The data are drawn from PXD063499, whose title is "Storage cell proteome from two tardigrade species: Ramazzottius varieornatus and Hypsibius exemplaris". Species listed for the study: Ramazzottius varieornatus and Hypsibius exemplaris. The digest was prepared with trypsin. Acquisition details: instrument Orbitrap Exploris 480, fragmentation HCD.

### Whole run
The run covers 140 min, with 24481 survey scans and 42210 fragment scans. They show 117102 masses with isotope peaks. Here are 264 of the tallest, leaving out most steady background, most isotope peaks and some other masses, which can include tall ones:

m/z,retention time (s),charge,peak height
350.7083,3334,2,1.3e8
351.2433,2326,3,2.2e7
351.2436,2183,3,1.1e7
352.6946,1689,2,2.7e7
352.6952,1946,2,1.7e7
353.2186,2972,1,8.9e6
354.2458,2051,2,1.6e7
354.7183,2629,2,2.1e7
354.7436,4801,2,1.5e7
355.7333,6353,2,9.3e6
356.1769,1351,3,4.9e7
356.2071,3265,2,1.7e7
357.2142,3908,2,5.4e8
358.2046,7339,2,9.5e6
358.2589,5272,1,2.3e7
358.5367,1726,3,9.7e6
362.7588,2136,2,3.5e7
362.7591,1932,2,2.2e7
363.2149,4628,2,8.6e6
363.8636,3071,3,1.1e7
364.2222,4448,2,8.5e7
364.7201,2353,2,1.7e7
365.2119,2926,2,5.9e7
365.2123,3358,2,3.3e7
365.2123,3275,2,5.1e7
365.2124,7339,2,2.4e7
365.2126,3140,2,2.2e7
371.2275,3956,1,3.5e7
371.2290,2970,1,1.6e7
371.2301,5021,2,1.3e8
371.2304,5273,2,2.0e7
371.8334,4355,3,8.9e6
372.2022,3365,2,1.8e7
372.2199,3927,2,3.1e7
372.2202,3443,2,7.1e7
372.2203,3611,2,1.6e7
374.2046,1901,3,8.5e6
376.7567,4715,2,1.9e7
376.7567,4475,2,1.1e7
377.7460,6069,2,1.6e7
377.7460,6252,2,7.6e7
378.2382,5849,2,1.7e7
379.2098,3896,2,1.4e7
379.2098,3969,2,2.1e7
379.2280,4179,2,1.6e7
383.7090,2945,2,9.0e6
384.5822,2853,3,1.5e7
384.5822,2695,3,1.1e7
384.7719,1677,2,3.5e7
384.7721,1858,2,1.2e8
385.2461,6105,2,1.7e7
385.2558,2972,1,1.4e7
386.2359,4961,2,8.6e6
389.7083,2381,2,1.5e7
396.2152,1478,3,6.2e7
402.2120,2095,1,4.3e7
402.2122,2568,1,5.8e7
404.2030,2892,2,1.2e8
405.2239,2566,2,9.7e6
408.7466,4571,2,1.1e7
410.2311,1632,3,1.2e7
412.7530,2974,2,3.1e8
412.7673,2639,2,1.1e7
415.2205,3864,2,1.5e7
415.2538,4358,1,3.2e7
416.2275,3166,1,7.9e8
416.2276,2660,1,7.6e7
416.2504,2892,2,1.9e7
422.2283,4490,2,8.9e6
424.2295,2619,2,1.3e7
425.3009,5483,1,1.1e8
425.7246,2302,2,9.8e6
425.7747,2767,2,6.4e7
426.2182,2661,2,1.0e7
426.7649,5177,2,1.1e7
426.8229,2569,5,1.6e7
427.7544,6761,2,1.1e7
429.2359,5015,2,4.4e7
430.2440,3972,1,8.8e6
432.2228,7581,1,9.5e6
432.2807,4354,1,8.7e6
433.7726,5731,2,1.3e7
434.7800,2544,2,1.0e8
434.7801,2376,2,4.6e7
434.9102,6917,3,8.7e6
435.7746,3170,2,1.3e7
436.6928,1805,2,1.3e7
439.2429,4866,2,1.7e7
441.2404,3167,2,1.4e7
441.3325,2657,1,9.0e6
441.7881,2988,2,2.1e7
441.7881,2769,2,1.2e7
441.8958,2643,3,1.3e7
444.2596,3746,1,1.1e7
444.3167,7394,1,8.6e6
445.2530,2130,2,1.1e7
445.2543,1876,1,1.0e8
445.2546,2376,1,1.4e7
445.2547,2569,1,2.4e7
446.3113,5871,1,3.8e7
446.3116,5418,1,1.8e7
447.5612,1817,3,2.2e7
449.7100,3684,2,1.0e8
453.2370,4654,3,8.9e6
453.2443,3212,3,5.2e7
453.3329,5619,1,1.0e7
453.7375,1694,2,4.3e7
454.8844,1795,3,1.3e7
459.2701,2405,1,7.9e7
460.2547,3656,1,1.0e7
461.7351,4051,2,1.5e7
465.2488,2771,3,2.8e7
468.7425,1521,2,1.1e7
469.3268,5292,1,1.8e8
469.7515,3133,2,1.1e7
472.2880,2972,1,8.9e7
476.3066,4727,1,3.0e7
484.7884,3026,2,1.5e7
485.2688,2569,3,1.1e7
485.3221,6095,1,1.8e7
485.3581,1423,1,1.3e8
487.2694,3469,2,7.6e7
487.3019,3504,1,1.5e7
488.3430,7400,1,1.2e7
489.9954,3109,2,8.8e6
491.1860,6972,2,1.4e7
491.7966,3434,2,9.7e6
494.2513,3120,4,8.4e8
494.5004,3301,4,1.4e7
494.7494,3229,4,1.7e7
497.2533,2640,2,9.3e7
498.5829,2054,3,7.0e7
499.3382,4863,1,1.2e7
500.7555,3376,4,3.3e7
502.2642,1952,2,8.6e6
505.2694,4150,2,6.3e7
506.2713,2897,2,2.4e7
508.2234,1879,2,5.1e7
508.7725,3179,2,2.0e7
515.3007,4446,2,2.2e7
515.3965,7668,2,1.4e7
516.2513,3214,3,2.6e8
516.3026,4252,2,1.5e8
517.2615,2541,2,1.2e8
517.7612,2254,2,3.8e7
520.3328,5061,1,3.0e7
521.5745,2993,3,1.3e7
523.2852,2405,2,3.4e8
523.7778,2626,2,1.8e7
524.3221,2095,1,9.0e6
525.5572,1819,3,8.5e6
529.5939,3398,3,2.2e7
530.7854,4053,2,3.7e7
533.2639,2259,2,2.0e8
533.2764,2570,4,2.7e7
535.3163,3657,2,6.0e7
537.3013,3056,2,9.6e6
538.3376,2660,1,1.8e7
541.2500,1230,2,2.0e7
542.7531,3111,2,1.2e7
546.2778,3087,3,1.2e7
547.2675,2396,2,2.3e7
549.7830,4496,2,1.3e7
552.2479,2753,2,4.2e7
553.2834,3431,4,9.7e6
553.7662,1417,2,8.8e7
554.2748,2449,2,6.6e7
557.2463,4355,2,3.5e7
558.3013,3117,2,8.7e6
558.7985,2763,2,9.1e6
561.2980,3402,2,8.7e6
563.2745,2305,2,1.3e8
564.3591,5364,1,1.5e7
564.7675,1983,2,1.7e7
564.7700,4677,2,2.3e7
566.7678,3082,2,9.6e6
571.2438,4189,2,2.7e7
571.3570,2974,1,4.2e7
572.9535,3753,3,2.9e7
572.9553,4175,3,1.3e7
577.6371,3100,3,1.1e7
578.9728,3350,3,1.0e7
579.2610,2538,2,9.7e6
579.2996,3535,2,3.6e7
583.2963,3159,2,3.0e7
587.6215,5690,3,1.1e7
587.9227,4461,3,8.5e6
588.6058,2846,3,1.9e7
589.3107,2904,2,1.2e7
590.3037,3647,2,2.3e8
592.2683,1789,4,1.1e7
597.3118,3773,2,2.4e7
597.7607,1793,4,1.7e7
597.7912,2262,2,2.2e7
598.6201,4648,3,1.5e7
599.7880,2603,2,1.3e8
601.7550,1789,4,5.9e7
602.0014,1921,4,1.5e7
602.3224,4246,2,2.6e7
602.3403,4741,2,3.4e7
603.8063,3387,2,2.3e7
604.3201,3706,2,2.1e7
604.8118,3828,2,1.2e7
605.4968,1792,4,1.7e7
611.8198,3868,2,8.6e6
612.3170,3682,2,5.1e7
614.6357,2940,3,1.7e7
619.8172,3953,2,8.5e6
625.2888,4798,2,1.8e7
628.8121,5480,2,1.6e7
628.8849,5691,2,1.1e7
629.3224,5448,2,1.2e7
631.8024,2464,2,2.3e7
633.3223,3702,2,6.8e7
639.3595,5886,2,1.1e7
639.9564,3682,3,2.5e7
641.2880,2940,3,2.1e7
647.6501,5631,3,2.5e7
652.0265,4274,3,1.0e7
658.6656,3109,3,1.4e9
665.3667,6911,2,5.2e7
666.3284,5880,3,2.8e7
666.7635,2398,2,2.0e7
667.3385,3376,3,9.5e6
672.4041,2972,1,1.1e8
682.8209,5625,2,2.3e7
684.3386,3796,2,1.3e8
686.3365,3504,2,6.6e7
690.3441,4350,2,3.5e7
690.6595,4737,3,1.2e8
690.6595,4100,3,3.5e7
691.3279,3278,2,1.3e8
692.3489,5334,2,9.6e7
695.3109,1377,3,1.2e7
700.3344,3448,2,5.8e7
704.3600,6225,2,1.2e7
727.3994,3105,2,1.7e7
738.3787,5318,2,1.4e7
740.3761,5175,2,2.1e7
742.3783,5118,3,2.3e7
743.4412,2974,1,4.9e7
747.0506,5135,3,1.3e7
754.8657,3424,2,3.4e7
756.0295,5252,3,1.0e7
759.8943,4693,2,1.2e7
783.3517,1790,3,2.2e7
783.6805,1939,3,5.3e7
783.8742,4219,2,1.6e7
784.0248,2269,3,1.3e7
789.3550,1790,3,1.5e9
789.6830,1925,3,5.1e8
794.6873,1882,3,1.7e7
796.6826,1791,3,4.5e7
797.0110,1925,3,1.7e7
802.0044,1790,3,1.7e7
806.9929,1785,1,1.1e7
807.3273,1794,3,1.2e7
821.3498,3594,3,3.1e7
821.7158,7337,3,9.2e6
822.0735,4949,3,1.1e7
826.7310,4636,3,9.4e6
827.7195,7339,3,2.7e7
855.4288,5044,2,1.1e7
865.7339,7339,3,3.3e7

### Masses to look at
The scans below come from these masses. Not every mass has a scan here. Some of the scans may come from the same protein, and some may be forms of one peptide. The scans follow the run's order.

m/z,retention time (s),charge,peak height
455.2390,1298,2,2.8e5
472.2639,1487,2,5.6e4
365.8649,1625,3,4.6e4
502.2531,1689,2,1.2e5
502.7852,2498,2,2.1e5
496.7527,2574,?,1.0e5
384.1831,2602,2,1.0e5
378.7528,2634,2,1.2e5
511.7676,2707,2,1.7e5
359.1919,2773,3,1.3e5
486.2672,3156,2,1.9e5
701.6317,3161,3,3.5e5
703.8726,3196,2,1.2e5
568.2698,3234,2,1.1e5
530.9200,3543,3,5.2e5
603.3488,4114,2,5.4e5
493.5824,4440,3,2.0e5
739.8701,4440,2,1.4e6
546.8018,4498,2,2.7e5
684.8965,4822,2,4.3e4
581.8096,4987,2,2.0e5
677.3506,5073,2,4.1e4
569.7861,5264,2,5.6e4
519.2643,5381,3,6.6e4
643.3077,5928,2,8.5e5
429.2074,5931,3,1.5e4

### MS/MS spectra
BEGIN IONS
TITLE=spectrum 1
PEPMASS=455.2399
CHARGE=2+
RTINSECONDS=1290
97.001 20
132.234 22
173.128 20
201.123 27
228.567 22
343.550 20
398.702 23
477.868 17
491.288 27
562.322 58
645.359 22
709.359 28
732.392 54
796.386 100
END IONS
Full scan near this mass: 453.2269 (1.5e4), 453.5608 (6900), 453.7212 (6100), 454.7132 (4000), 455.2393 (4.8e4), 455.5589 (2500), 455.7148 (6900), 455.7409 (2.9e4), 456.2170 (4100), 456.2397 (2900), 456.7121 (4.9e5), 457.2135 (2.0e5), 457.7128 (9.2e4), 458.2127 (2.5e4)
What each peak is: 796.386 -> y8, 562.322 -> y6, 732.392 -> y8-CH4SO, 709.359 -> y7, 201.123 -> b2, 491.288 -> y5, 398.702 -> y8++, 645.359 -> y7-CH4SO, 173.128 -> a2
Sequence: ISM[+15.9949]AGVTSK - 99%

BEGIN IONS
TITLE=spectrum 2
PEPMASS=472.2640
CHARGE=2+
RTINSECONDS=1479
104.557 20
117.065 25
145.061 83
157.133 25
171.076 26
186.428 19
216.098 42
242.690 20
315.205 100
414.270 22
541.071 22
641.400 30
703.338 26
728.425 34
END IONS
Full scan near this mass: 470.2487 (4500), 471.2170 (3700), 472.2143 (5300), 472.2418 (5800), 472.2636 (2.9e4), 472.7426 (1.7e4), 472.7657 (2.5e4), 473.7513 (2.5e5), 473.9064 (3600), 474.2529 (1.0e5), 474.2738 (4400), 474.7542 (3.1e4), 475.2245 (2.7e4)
What each peak is: 315.205 -> y3, 145.061 -> b2, 216.098 -> b3, 728.425 -> y8, 641.400 -> y7, 117.065 -> a2, 414.270 -> y4
Sequence: SGASGAVVPAK - 99%

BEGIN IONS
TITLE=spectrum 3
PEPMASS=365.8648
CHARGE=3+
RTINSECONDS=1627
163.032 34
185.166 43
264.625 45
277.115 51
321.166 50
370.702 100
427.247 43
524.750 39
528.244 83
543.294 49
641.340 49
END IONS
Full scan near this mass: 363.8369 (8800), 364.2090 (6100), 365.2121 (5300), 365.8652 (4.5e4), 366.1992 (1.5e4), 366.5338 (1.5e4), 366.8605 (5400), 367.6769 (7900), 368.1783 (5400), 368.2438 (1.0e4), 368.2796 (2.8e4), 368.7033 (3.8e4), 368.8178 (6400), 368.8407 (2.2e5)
What each peak is: 370.702 -> y6++, 528.244 -> y4, 321.166 -> y5++, 264.625 -> y4++, 427.247 -> y7++
Sequence: NQIVLHEDK - 98%

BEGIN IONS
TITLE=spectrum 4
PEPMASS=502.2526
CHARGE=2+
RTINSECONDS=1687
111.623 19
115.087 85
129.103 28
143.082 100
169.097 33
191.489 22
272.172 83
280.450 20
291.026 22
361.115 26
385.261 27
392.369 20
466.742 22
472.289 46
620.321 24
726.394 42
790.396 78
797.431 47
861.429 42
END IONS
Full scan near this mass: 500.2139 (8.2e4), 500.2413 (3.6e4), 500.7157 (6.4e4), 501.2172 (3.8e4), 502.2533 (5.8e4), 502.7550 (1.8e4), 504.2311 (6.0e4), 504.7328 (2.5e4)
What each peak is: 143.082 -> b2, 115.087 -> a2, 272.172 -> y2, 790.396 -> y7, 797.431 -> y8-CH4SO, 472.289 -> y4, 726.394 -> y7-CH4SO, 861.429 -> y8, 385.261 -> y3, 466.742 -> y9++
Sequence: AAAGNM[+15.9949]SLPR - 99%

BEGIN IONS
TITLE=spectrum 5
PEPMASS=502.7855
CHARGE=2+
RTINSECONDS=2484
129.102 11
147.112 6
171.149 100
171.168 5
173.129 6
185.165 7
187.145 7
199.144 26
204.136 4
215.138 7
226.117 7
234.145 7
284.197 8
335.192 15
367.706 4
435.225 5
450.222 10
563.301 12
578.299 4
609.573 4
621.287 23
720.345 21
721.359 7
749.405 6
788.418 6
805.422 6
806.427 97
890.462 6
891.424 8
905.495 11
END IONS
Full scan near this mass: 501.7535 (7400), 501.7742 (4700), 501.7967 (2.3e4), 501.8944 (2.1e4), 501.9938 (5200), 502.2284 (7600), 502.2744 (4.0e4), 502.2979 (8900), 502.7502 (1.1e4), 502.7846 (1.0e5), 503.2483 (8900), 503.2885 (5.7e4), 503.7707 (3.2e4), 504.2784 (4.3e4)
What each peak is: 171.149 -> a2, 806.427 -> y8, 199.144 -> b2, 335.192 -> y3, 563.301 -> y5, 129.102 -> y1-H2O, 905.495 -> y9, 450.222 -> y4, 234.145 -> y2, 788.418 -> y8-H2O, 147.112 -> y1, 749.405 -> y7
Sequence: VVGSVIDTSK - 99%

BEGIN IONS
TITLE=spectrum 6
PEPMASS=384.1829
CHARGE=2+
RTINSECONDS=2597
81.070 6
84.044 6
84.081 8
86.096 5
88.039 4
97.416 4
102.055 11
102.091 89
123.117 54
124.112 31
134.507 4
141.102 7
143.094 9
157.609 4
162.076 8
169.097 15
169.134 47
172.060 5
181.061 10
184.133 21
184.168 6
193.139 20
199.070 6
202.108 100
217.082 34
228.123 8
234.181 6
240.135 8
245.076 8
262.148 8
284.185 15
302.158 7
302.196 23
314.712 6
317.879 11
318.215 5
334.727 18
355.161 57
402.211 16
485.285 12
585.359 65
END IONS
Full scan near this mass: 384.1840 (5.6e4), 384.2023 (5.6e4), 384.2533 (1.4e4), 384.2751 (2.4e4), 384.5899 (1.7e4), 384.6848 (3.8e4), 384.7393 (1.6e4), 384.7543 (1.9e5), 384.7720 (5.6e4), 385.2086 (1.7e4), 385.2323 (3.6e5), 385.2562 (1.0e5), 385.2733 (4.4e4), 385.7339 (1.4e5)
What each peak is: no ion series assigned
Sequence: unidentified

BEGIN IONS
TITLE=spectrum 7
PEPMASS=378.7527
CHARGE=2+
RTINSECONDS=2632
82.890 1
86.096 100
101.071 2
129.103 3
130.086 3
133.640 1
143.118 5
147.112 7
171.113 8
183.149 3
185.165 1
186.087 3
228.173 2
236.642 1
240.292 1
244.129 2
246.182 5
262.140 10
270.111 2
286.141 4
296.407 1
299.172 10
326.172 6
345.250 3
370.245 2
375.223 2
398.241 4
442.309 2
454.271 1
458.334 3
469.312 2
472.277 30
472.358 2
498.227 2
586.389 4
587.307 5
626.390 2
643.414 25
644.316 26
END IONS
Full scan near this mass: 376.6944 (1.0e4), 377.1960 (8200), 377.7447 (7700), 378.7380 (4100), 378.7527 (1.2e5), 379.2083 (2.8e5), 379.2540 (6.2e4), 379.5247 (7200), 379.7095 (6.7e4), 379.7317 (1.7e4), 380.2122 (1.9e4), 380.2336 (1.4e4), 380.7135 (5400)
What each peak is: 86.096 -> immonium L/I, 643.414 -> y6, 299.172 -> b3, 171.113 -> b2, 147.112 -> y1, 143.118 -> a2, 246.182 -> y2, 398.241 -> internal GQLV, 586.389 -> y5, 129.103 -> y1-H2O, 186.087 -> internal GQ, 458.334 -> y4, 130.086 -> y1-NH3, 345.250 -> y3, 101.071 -> immonium Q, 228.173 -> y2-H2O, 626.390 -> y6-NH3
Sequence: IGQLVVK - 95%

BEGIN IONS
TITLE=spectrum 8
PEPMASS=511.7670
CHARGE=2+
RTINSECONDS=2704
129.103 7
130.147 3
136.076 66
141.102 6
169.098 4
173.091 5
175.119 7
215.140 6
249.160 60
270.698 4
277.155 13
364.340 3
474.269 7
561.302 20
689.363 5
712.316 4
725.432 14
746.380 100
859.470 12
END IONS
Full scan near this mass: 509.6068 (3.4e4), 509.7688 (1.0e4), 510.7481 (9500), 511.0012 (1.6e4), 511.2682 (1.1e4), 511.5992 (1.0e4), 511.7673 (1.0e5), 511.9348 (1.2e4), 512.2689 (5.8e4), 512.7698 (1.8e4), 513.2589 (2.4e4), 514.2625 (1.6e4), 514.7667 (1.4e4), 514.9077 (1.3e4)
What each peak is: 746.380 -> y7, 136.076 -> immonium Y, 249.160 -> a2, 561.302 -> y5, 277.155 -> b2, 859.470 -> y8, 175.119 -> y1, 474.269 -> y4, 689.363 -> y6
Sequence: YLGQSGIER - 99%

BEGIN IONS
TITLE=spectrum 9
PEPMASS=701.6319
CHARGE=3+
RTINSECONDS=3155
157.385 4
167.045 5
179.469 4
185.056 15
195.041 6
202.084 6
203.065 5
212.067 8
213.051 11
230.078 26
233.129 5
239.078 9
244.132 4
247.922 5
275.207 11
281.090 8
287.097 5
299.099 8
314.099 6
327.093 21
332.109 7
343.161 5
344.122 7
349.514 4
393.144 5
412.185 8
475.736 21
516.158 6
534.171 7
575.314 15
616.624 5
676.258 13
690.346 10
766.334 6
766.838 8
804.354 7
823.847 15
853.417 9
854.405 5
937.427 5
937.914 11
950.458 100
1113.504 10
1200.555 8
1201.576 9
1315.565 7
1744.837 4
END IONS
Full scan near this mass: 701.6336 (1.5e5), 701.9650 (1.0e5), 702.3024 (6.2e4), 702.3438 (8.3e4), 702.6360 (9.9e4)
What each peak is: 950.458 -> y8, 230.078 -> b2, 327.093 -> b4-NH3, 475.736 -> y8++, 575.314 -> y5, 823.847 -> y14++, 185.056 -> internal DS-H2O, 676.258 -> internal PYDGQD, 213.051 -> b2-NH3, 275.207 -> y2, 690.346 -> y6, 1113.504 -> y9, 853.417 -> y7, 1200.555 -> y10, 766.838 -> y13++ isotope, 212.067 -> b2-H2O, 344.122 -> b4, 1315.565 -> y11, 332.109 -> internal DSE, 314.099 -> internal DSE-H2O, 202.084 -> a2, 766.334 -> y13++, 287.097 -> b3, 203.065 -> internal DS, 343.161 -> internal GGLD
Sequence: DNGGLDSEDSYPYDGQDKK - 99%

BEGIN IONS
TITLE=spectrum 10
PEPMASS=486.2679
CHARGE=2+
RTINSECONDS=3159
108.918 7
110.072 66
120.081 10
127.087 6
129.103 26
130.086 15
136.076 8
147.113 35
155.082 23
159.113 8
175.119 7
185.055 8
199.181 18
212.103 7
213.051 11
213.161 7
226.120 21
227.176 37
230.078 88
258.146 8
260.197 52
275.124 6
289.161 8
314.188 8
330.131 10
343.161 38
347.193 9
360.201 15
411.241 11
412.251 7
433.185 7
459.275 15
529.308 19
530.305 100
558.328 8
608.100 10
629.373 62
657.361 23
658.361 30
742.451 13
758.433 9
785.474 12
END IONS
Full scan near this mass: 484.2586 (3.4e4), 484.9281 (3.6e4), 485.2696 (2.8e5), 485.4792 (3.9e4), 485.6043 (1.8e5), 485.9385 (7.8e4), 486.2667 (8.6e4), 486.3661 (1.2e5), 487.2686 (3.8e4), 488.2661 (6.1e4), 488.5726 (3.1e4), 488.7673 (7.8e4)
What each peak is: 530.305 -> y6, 230.078 -> b2, 629.373 -> y7, 343.161 -> b3, 360.201 -> y4, 742.451 -> y8, 213.051 -> b2-NH3, 289.161 -> y3, 175.119 -> y1, 213.161 -> internal LV
Sequence: DNLVAVAGGR - 99%

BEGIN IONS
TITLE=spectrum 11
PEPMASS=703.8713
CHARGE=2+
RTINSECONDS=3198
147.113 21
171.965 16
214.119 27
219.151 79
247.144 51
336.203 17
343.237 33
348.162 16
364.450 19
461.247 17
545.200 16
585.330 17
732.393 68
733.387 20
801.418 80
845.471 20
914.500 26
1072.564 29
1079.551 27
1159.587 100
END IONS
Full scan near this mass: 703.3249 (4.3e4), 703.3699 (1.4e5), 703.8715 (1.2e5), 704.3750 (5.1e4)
What each peak is: 1159.587 -> y11, 801.418 -> y7, 219.151 -> a2, 247.144 -> b2, 343.237 -> y3, 1072.564 -> y10, 914.500 -> y8, 147.113 -> y1, 585.330 -> y5
Sequence: VFSGTISENQPVK selected as M+1 - 99%

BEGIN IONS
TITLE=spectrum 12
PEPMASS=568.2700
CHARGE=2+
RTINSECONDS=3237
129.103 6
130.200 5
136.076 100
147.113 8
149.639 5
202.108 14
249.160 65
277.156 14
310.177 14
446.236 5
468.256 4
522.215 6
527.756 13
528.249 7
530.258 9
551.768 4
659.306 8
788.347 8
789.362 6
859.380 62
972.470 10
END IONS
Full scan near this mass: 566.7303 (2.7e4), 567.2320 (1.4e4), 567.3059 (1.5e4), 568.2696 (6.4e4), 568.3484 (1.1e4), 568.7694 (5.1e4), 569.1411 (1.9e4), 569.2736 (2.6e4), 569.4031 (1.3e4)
What each peak is: 136.076 -> immonium Y, 249.160 -> a2, 859.380 -> y7, 277.156 -> b2, 310.177 -> y2, 972.470 -> y8, 530.258 -> y4, 659.306 -> y5, 788.347 -> y6, 147.113 -> y1, 129.103 -> y1-H2O
Sequence: YLAEEGYYK - 99%

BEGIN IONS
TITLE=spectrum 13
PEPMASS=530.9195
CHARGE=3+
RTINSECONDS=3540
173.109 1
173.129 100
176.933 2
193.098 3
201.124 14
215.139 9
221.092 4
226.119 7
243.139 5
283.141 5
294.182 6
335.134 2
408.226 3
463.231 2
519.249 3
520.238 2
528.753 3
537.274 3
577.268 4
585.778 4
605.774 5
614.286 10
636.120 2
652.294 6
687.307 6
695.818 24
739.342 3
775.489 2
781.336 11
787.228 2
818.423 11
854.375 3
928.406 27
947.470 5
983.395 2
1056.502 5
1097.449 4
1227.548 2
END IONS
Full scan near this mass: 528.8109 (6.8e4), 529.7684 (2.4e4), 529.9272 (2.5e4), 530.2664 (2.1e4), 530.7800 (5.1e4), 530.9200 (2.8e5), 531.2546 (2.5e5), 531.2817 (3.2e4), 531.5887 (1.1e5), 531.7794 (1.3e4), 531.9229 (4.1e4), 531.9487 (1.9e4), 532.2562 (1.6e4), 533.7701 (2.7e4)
What each peak is: 173.129 -> a2, 928.406 -> y7, 695.818 -> y11++, 201.124 -> b2, 781.336 -> y6, 614.286 -> y10++, 687.307 -> y11-NH3++, 652.294 -> y5, 294.182 -> y2, 605.774 -> y10-NH3++, 1056.502 -> y8, 585.778 -> y9++, 221.092 -> internal YG, 577.268 -> y9-NH3++, 528.753 -> y8++, 408.226 -> y3, 193.098 -> internal YG-CO, 335.134 -> internal YGN, 463.231 -> internal YGNK, 520.238 -> y4-NH3
Sequence: SIYGNKFEDENFK - 99%

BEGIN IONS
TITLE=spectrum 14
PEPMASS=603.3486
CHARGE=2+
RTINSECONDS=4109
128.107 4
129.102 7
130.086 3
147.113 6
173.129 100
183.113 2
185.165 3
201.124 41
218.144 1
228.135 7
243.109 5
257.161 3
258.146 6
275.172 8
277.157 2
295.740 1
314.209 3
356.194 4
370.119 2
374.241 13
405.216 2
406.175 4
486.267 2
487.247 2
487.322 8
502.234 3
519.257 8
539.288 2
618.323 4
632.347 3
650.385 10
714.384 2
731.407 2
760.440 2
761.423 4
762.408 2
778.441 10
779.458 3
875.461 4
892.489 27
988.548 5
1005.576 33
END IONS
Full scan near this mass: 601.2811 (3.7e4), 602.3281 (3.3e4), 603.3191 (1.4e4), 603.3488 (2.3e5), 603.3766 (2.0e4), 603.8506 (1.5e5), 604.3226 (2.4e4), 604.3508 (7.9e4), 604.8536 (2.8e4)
What each peak is: 173.129 -> a2, 201.124 -> b2, 1005.576 -> y8, 892.489 -> y7, 374.241 -> y3, 650.385 -> y5, 778.441 -> y6, 519.257 -> internal LNQY, 487.322 -> y4, 275.172 -> y2, 228.135 -> internal LN, 129.102 -> y1-H2O, 147.113 -> y1, 258.146 -> y2-NH3, 988.548 -> y8-NH3, 243.109 -> internal NQ, 406.175 -> internal NQY, 761.423 -> y6-NH3, 356.194 -> internal LNQ, 875.461 -> y7-NH3, 257.161 -> y2-H2O, 130.086 -> y1-NH3, 314.209 -> b3, 183.113 -> b2-H2O, 405.216 -> internal QYL, 539.288 -> b5-NH3, 277.157 -> internal YL
Sequence: TVLNQYLVQK - 99%

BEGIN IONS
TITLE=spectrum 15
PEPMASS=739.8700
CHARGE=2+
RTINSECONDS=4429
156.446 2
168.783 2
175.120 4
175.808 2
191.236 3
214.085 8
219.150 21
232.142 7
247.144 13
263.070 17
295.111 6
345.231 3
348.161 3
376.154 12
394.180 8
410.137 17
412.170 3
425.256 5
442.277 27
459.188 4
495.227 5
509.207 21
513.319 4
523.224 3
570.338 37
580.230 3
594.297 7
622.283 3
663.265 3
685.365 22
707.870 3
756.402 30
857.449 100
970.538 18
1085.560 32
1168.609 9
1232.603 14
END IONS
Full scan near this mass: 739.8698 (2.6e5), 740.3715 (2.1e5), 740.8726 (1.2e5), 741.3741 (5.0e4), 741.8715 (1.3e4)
What each peak is: 857.449 -> y9, 570.338 -> y6, 1085.560 -> y11, 756.402 -> y8, 442.277 -> y4, 685.365 -> y7, 219.150 -> a2, 509.207 -> b4, 970.538 -> y10, 410.137 -> internal FM[+15.9949]D, 263.070 -> internal M[+15.9949]D, 1232.603 -> y12, 247.144 -> b2, 376.154 -> internal M[+15.9949]DI, 394.180 -> b3, 594.297 -> a5, 232.142 -> y2, 295.111 -> internal FM[+15.9949], 425.256 -> y4-NH3, 175.120 -> y1, 513.319 -> y5, 523.224 -> internal FM[+15.9949]DI, 707.870 -> p-CH4SO++, 345.231 -> y3, 622.283 -> b5
Sequence: VFM[+15.9949]DITADGAPIGR - 99%

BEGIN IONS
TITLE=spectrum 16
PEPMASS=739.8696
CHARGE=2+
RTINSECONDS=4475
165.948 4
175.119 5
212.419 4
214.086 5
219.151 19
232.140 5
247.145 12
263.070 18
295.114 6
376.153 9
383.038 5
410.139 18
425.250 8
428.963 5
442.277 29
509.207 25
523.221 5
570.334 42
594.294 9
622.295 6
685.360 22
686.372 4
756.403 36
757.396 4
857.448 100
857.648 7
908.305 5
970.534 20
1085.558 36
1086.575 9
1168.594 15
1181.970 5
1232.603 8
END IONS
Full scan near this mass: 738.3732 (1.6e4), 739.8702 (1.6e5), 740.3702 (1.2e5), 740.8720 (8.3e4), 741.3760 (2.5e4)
Same precursor as scan 15. Shared peaks include scan 15's y4, y6, y7, y8, y9, y10, y11 and y12.
What each peak is: 857.448 -> y9, 570.334 -> y6, 756.403 -> y8, 1085.558 -> y11, 442.277 -> y4, 509.207 -> b4, 685.360 -> y7, 970.534 -> y10, 219.151 -> a2, 410.139 -> internal FM[+15.9949]D, 263.070 -> internal M[+15.9949]D, 1168.594 -> y12-CH4SO, 247.145 -> b2, 376.153 -> internal M[+15.9949]DI, 594.294 -> a5, 1232.603 -> y12, 425.250 -> y4-NH3, 622.295 -> b5, 523.221 -> internal FM[+15.9949]DI, 232.140 -> y2, 175.119 -> y1
Sequence: VFM[+15.9949]DITADGAPIGR - 99%

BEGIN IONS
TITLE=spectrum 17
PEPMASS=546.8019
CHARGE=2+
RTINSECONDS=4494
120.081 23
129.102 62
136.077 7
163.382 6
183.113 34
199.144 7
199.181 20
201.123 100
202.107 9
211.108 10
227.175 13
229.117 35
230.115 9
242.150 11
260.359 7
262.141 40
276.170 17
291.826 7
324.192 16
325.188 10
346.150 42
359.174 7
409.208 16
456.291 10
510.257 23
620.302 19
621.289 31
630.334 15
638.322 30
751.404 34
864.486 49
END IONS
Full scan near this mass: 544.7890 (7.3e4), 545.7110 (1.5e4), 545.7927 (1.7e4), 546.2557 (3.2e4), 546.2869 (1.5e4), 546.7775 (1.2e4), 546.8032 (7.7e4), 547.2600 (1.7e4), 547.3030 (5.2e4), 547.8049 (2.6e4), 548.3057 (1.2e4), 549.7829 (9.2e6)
What each peak is: 201.123 -> a2, 864.486 -> y7, 262.141 -> y2, 229.117 -> b2, 751.404 -> y6, 621.289 -> y5-NH3, 638.322 -> y5, 510.257 -> y4, 120.081 -> immonium F, 199.181 -> internal LL-CO, 620.302 -> y5-H2O, 276.170 -> internal FK, 409.208 -> y3, 324.192 -> b3-H2O, 227.175 -> internal LL, 242.150 -> internal LQ, 211.108 -> b2-H2O, 230.115 -> internal QT
Sequence: EVLLQTFKD - 99%

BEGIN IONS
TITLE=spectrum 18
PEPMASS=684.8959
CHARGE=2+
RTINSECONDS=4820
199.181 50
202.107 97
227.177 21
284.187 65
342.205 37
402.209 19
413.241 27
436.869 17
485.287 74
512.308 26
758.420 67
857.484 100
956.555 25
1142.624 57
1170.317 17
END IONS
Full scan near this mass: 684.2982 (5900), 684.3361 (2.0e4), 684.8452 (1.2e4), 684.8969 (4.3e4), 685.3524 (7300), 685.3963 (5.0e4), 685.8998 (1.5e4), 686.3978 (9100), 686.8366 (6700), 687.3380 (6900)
What each peak is: 857.484 -> y8, 758.420 -> y7, 1142.624 -> y11, 199.181 -> a2, 342.205 -> b3, 413.241 -> b4, 512.308 -> b5, 956.555 -> y9, 227.177 -> b2
Sequence: ILDAVVAQEAIAR - 90%

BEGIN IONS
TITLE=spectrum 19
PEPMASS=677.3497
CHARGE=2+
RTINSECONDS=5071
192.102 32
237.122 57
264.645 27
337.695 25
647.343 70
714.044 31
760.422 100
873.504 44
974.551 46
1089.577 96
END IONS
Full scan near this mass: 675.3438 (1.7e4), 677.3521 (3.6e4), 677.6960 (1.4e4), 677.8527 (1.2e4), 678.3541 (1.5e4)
What each peak is: 760.422 -> y6, 1089.577 -> y9, 647.343 -> y5, 237.122 -> a2, 974.551 -> y8, 873.504 -> y7
Sequence: YTDTLITEIER - 99%

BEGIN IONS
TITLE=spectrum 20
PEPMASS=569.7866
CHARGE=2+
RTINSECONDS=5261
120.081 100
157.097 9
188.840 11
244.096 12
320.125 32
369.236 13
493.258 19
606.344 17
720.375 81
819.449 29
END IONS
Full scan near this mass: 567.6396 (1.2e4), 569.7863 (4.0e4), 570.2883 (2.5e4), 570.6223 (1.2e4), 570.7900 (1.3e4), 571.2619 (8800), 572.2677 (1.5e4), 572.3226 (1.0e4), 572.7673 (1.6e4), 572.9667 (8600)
What each peak is: 120.081 -> immonium F, 720.375 -> y6, 320.125 -> b3, 819.449 -> y7, 493.258 -> y4, 606.344 -> y5
Sequence: GDFVNLNFGR - 90%

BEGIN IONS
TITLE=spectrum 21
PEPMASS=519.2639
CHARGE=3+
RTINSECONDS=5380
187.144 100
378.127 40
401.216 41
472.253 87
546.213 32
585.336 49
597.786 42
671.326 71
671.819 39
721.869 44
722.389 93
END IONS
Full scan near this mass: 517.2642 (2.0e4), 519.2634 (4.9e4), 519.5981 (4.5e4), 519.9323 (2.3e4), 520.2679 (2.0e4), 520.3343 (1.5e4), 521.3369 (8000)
What each peak is: 187.144 -> a2, 722.389 -> y6, 472.253 -> y4, 671.326 -> y11++, 585.336 -> y5, 597.786 -> y10++, 401.216 -> y3, 378.127 -> internal FDD
Sequence: LTFDDLEHIAPER - 99%

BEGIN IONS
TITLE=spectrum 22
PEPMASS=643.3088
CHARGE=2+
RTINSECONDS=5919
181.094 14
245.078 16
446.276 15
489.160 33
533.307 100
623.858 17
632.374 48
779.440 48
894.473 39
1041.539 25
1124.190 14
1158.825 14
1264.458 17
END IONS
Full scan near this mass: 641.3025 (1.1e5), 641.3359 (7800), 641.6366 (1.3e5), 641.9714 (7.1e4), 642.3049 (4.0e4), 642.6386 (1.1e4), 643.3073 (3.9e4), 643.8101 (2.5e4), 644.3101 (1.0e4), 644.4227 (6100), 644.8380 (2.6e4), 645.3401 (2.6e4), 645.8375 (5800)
What each peak is: 533.307 -> y5, 779.440 -> y7, 632.374 -> y6, 894.473 -> y8, 489.160 -> b4-H2O, 1041.539 -> y9, 245.078 -> b2, 446.276 -> y4
Sequence: EDFDFVSGLTR - 99%

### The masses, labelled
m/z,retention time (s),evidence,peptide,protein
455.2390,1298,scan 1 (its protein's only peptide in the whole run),ISM[+15.9949]AGVTSK,Aspartate aminotransferase (A0A1D1W915) (rests on one peptide)
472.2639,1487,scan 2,SGASGAVVPAK,Calcium-binding mitochondrial carrier protein Aralar1 (A0A1W0XC81)
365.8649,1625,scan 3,NQIVLHEDK,116 kDa U5 small nuclear ribonucleoprotein component (A0A9X6NIQ4)
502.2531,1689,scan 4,AAAGNM[+15.9949]SLPR,Peptidyl-prolyl cis-trans isomerase (A0A1W0X6U9)
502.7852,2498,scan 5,VVGSVIDTSK,Calcium-binding mitochondrial carrier protein Aralar1 (A0A1W0XC81)
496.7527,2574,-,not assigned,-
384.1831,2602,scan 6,not assigned,-
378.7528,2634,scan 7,IGQLVVK,NmrA-like domain-containing protein (A0A1W0WC30)
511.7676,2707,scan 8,YLGQSGIER,NmrA-like domain-containing protein (A0A1W0WC30)
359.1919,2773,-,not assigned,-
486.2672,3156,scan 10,DNLVAVAGGR,Calcium-binding mitochondrial carrier protein Aralar1 (A0A1W0XC81)
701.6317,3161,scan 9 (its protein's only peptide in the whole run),DNGGLDSEDSYPYDGQDKK,Cathepsin L (A0A1W0WSA7) (rests on one peptide)
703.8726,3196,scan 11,VFSGTISENQPVK selected as M+1,116 kDa U5 small nuclear ribonucleoprotein component (A0A9X6NIQ4)
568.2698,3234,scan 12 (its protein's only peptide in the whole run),YLAEEGYYK,Dolichyl-diphosphooligosaccharide--protein glycosyltransferase subunit STT3A (A0A1W0XBS7) (rests on one peptide)
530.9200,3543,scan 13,SIYGNKFEDENFK,Peptidyl-prolyl cis-trans isomerase (A0A1W0X6U9)
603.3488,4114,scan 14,TVLNQYLVQK,Translocon-associated protein subunit beta (A0A1W0WMQ8)
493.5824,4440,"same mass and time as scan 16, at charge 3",VFM[+15.9949]DITADGAPIGR,Peptidyl-prolyl cis-trans isomerase (A0A1W0X6U9)
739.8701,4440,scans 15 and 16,VFM[+15.9949]DITADGAPIGR,Peptidyl-prolyl cis-trans isomerase (A0A1W0X6U9)
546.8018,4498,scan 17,EVLLQTFKD,NmrA-like domain-containing protein (A0A1W0WC30)
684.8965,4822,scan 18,ILDAVVAQEAIAR,116 kDa U5 small nuclear ribonucleoprotein component (A0A9X6NIQ4)
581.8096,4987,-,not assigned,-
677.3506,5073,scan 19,YTDTLITEIER,116 kDa U5 small nuclear ribonucleoprotein component (A0A9X6NIQ4)
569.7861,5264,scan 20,GDFVNLNFGR,Calcium-binding mitochondrial carrier protein Aralar1 (A0A1W0XC81)
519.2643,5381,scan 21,LTFDDLEHIAPER,Calcium-binding mitochondrial carrier protein Aralar1 (A0A1W0XC81)
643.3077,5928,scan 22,EDFDFVSGLTR,Translocon-associated protein subunit beta (A0A1W0WMQ8)
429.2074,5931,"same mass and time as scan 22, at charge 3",EDFDFVSGLTR,Translocon-associated protein subunit beta (A0A1W0WMQ8)

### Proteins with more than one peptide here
- Scans 2, 5, 10, 20 and 21: 5 peptides of Calcium-binding mitochondrial carrier protein Aralar1 (BV898_00805, A0A1W0XC81). These scans cover residues 34-44, 98-107, 169-178, 239-248 and 323-335 of its 711 residues.
- Scans 3, 11, 18 and 19: 4 peptides of 116 kDa U5 small nuclear ribonucleoprotein component (BV898_17881, A0A9X6NIQ4). These scans cover residues 63-71, 175-185, 512-524 and 808-820 of its 989 residues.
- Scans 4, 13, 15 and 16: 3 peptides of Peptidyl-prolyl cis-trans isomerase (BV898_03090, A0A1W0X6U9). These scans cover residues 116-139 and 197-209 of its 286 residues.
- Scans 7, 8 and 17: 3 peptides of NmrA-like domain-containing protein (BV898_12971, A0A1W0WC30). These scans cover residues 18-24, 236-244 and 292-300 of its 300 residues.
- Scans 14 and 22: 2 peptides of Translocon-associated protein subunit beta (BV898_09465, A0A1W0WMQ8). These scans cover residues 81-90 and 120-130 of its 247 residues.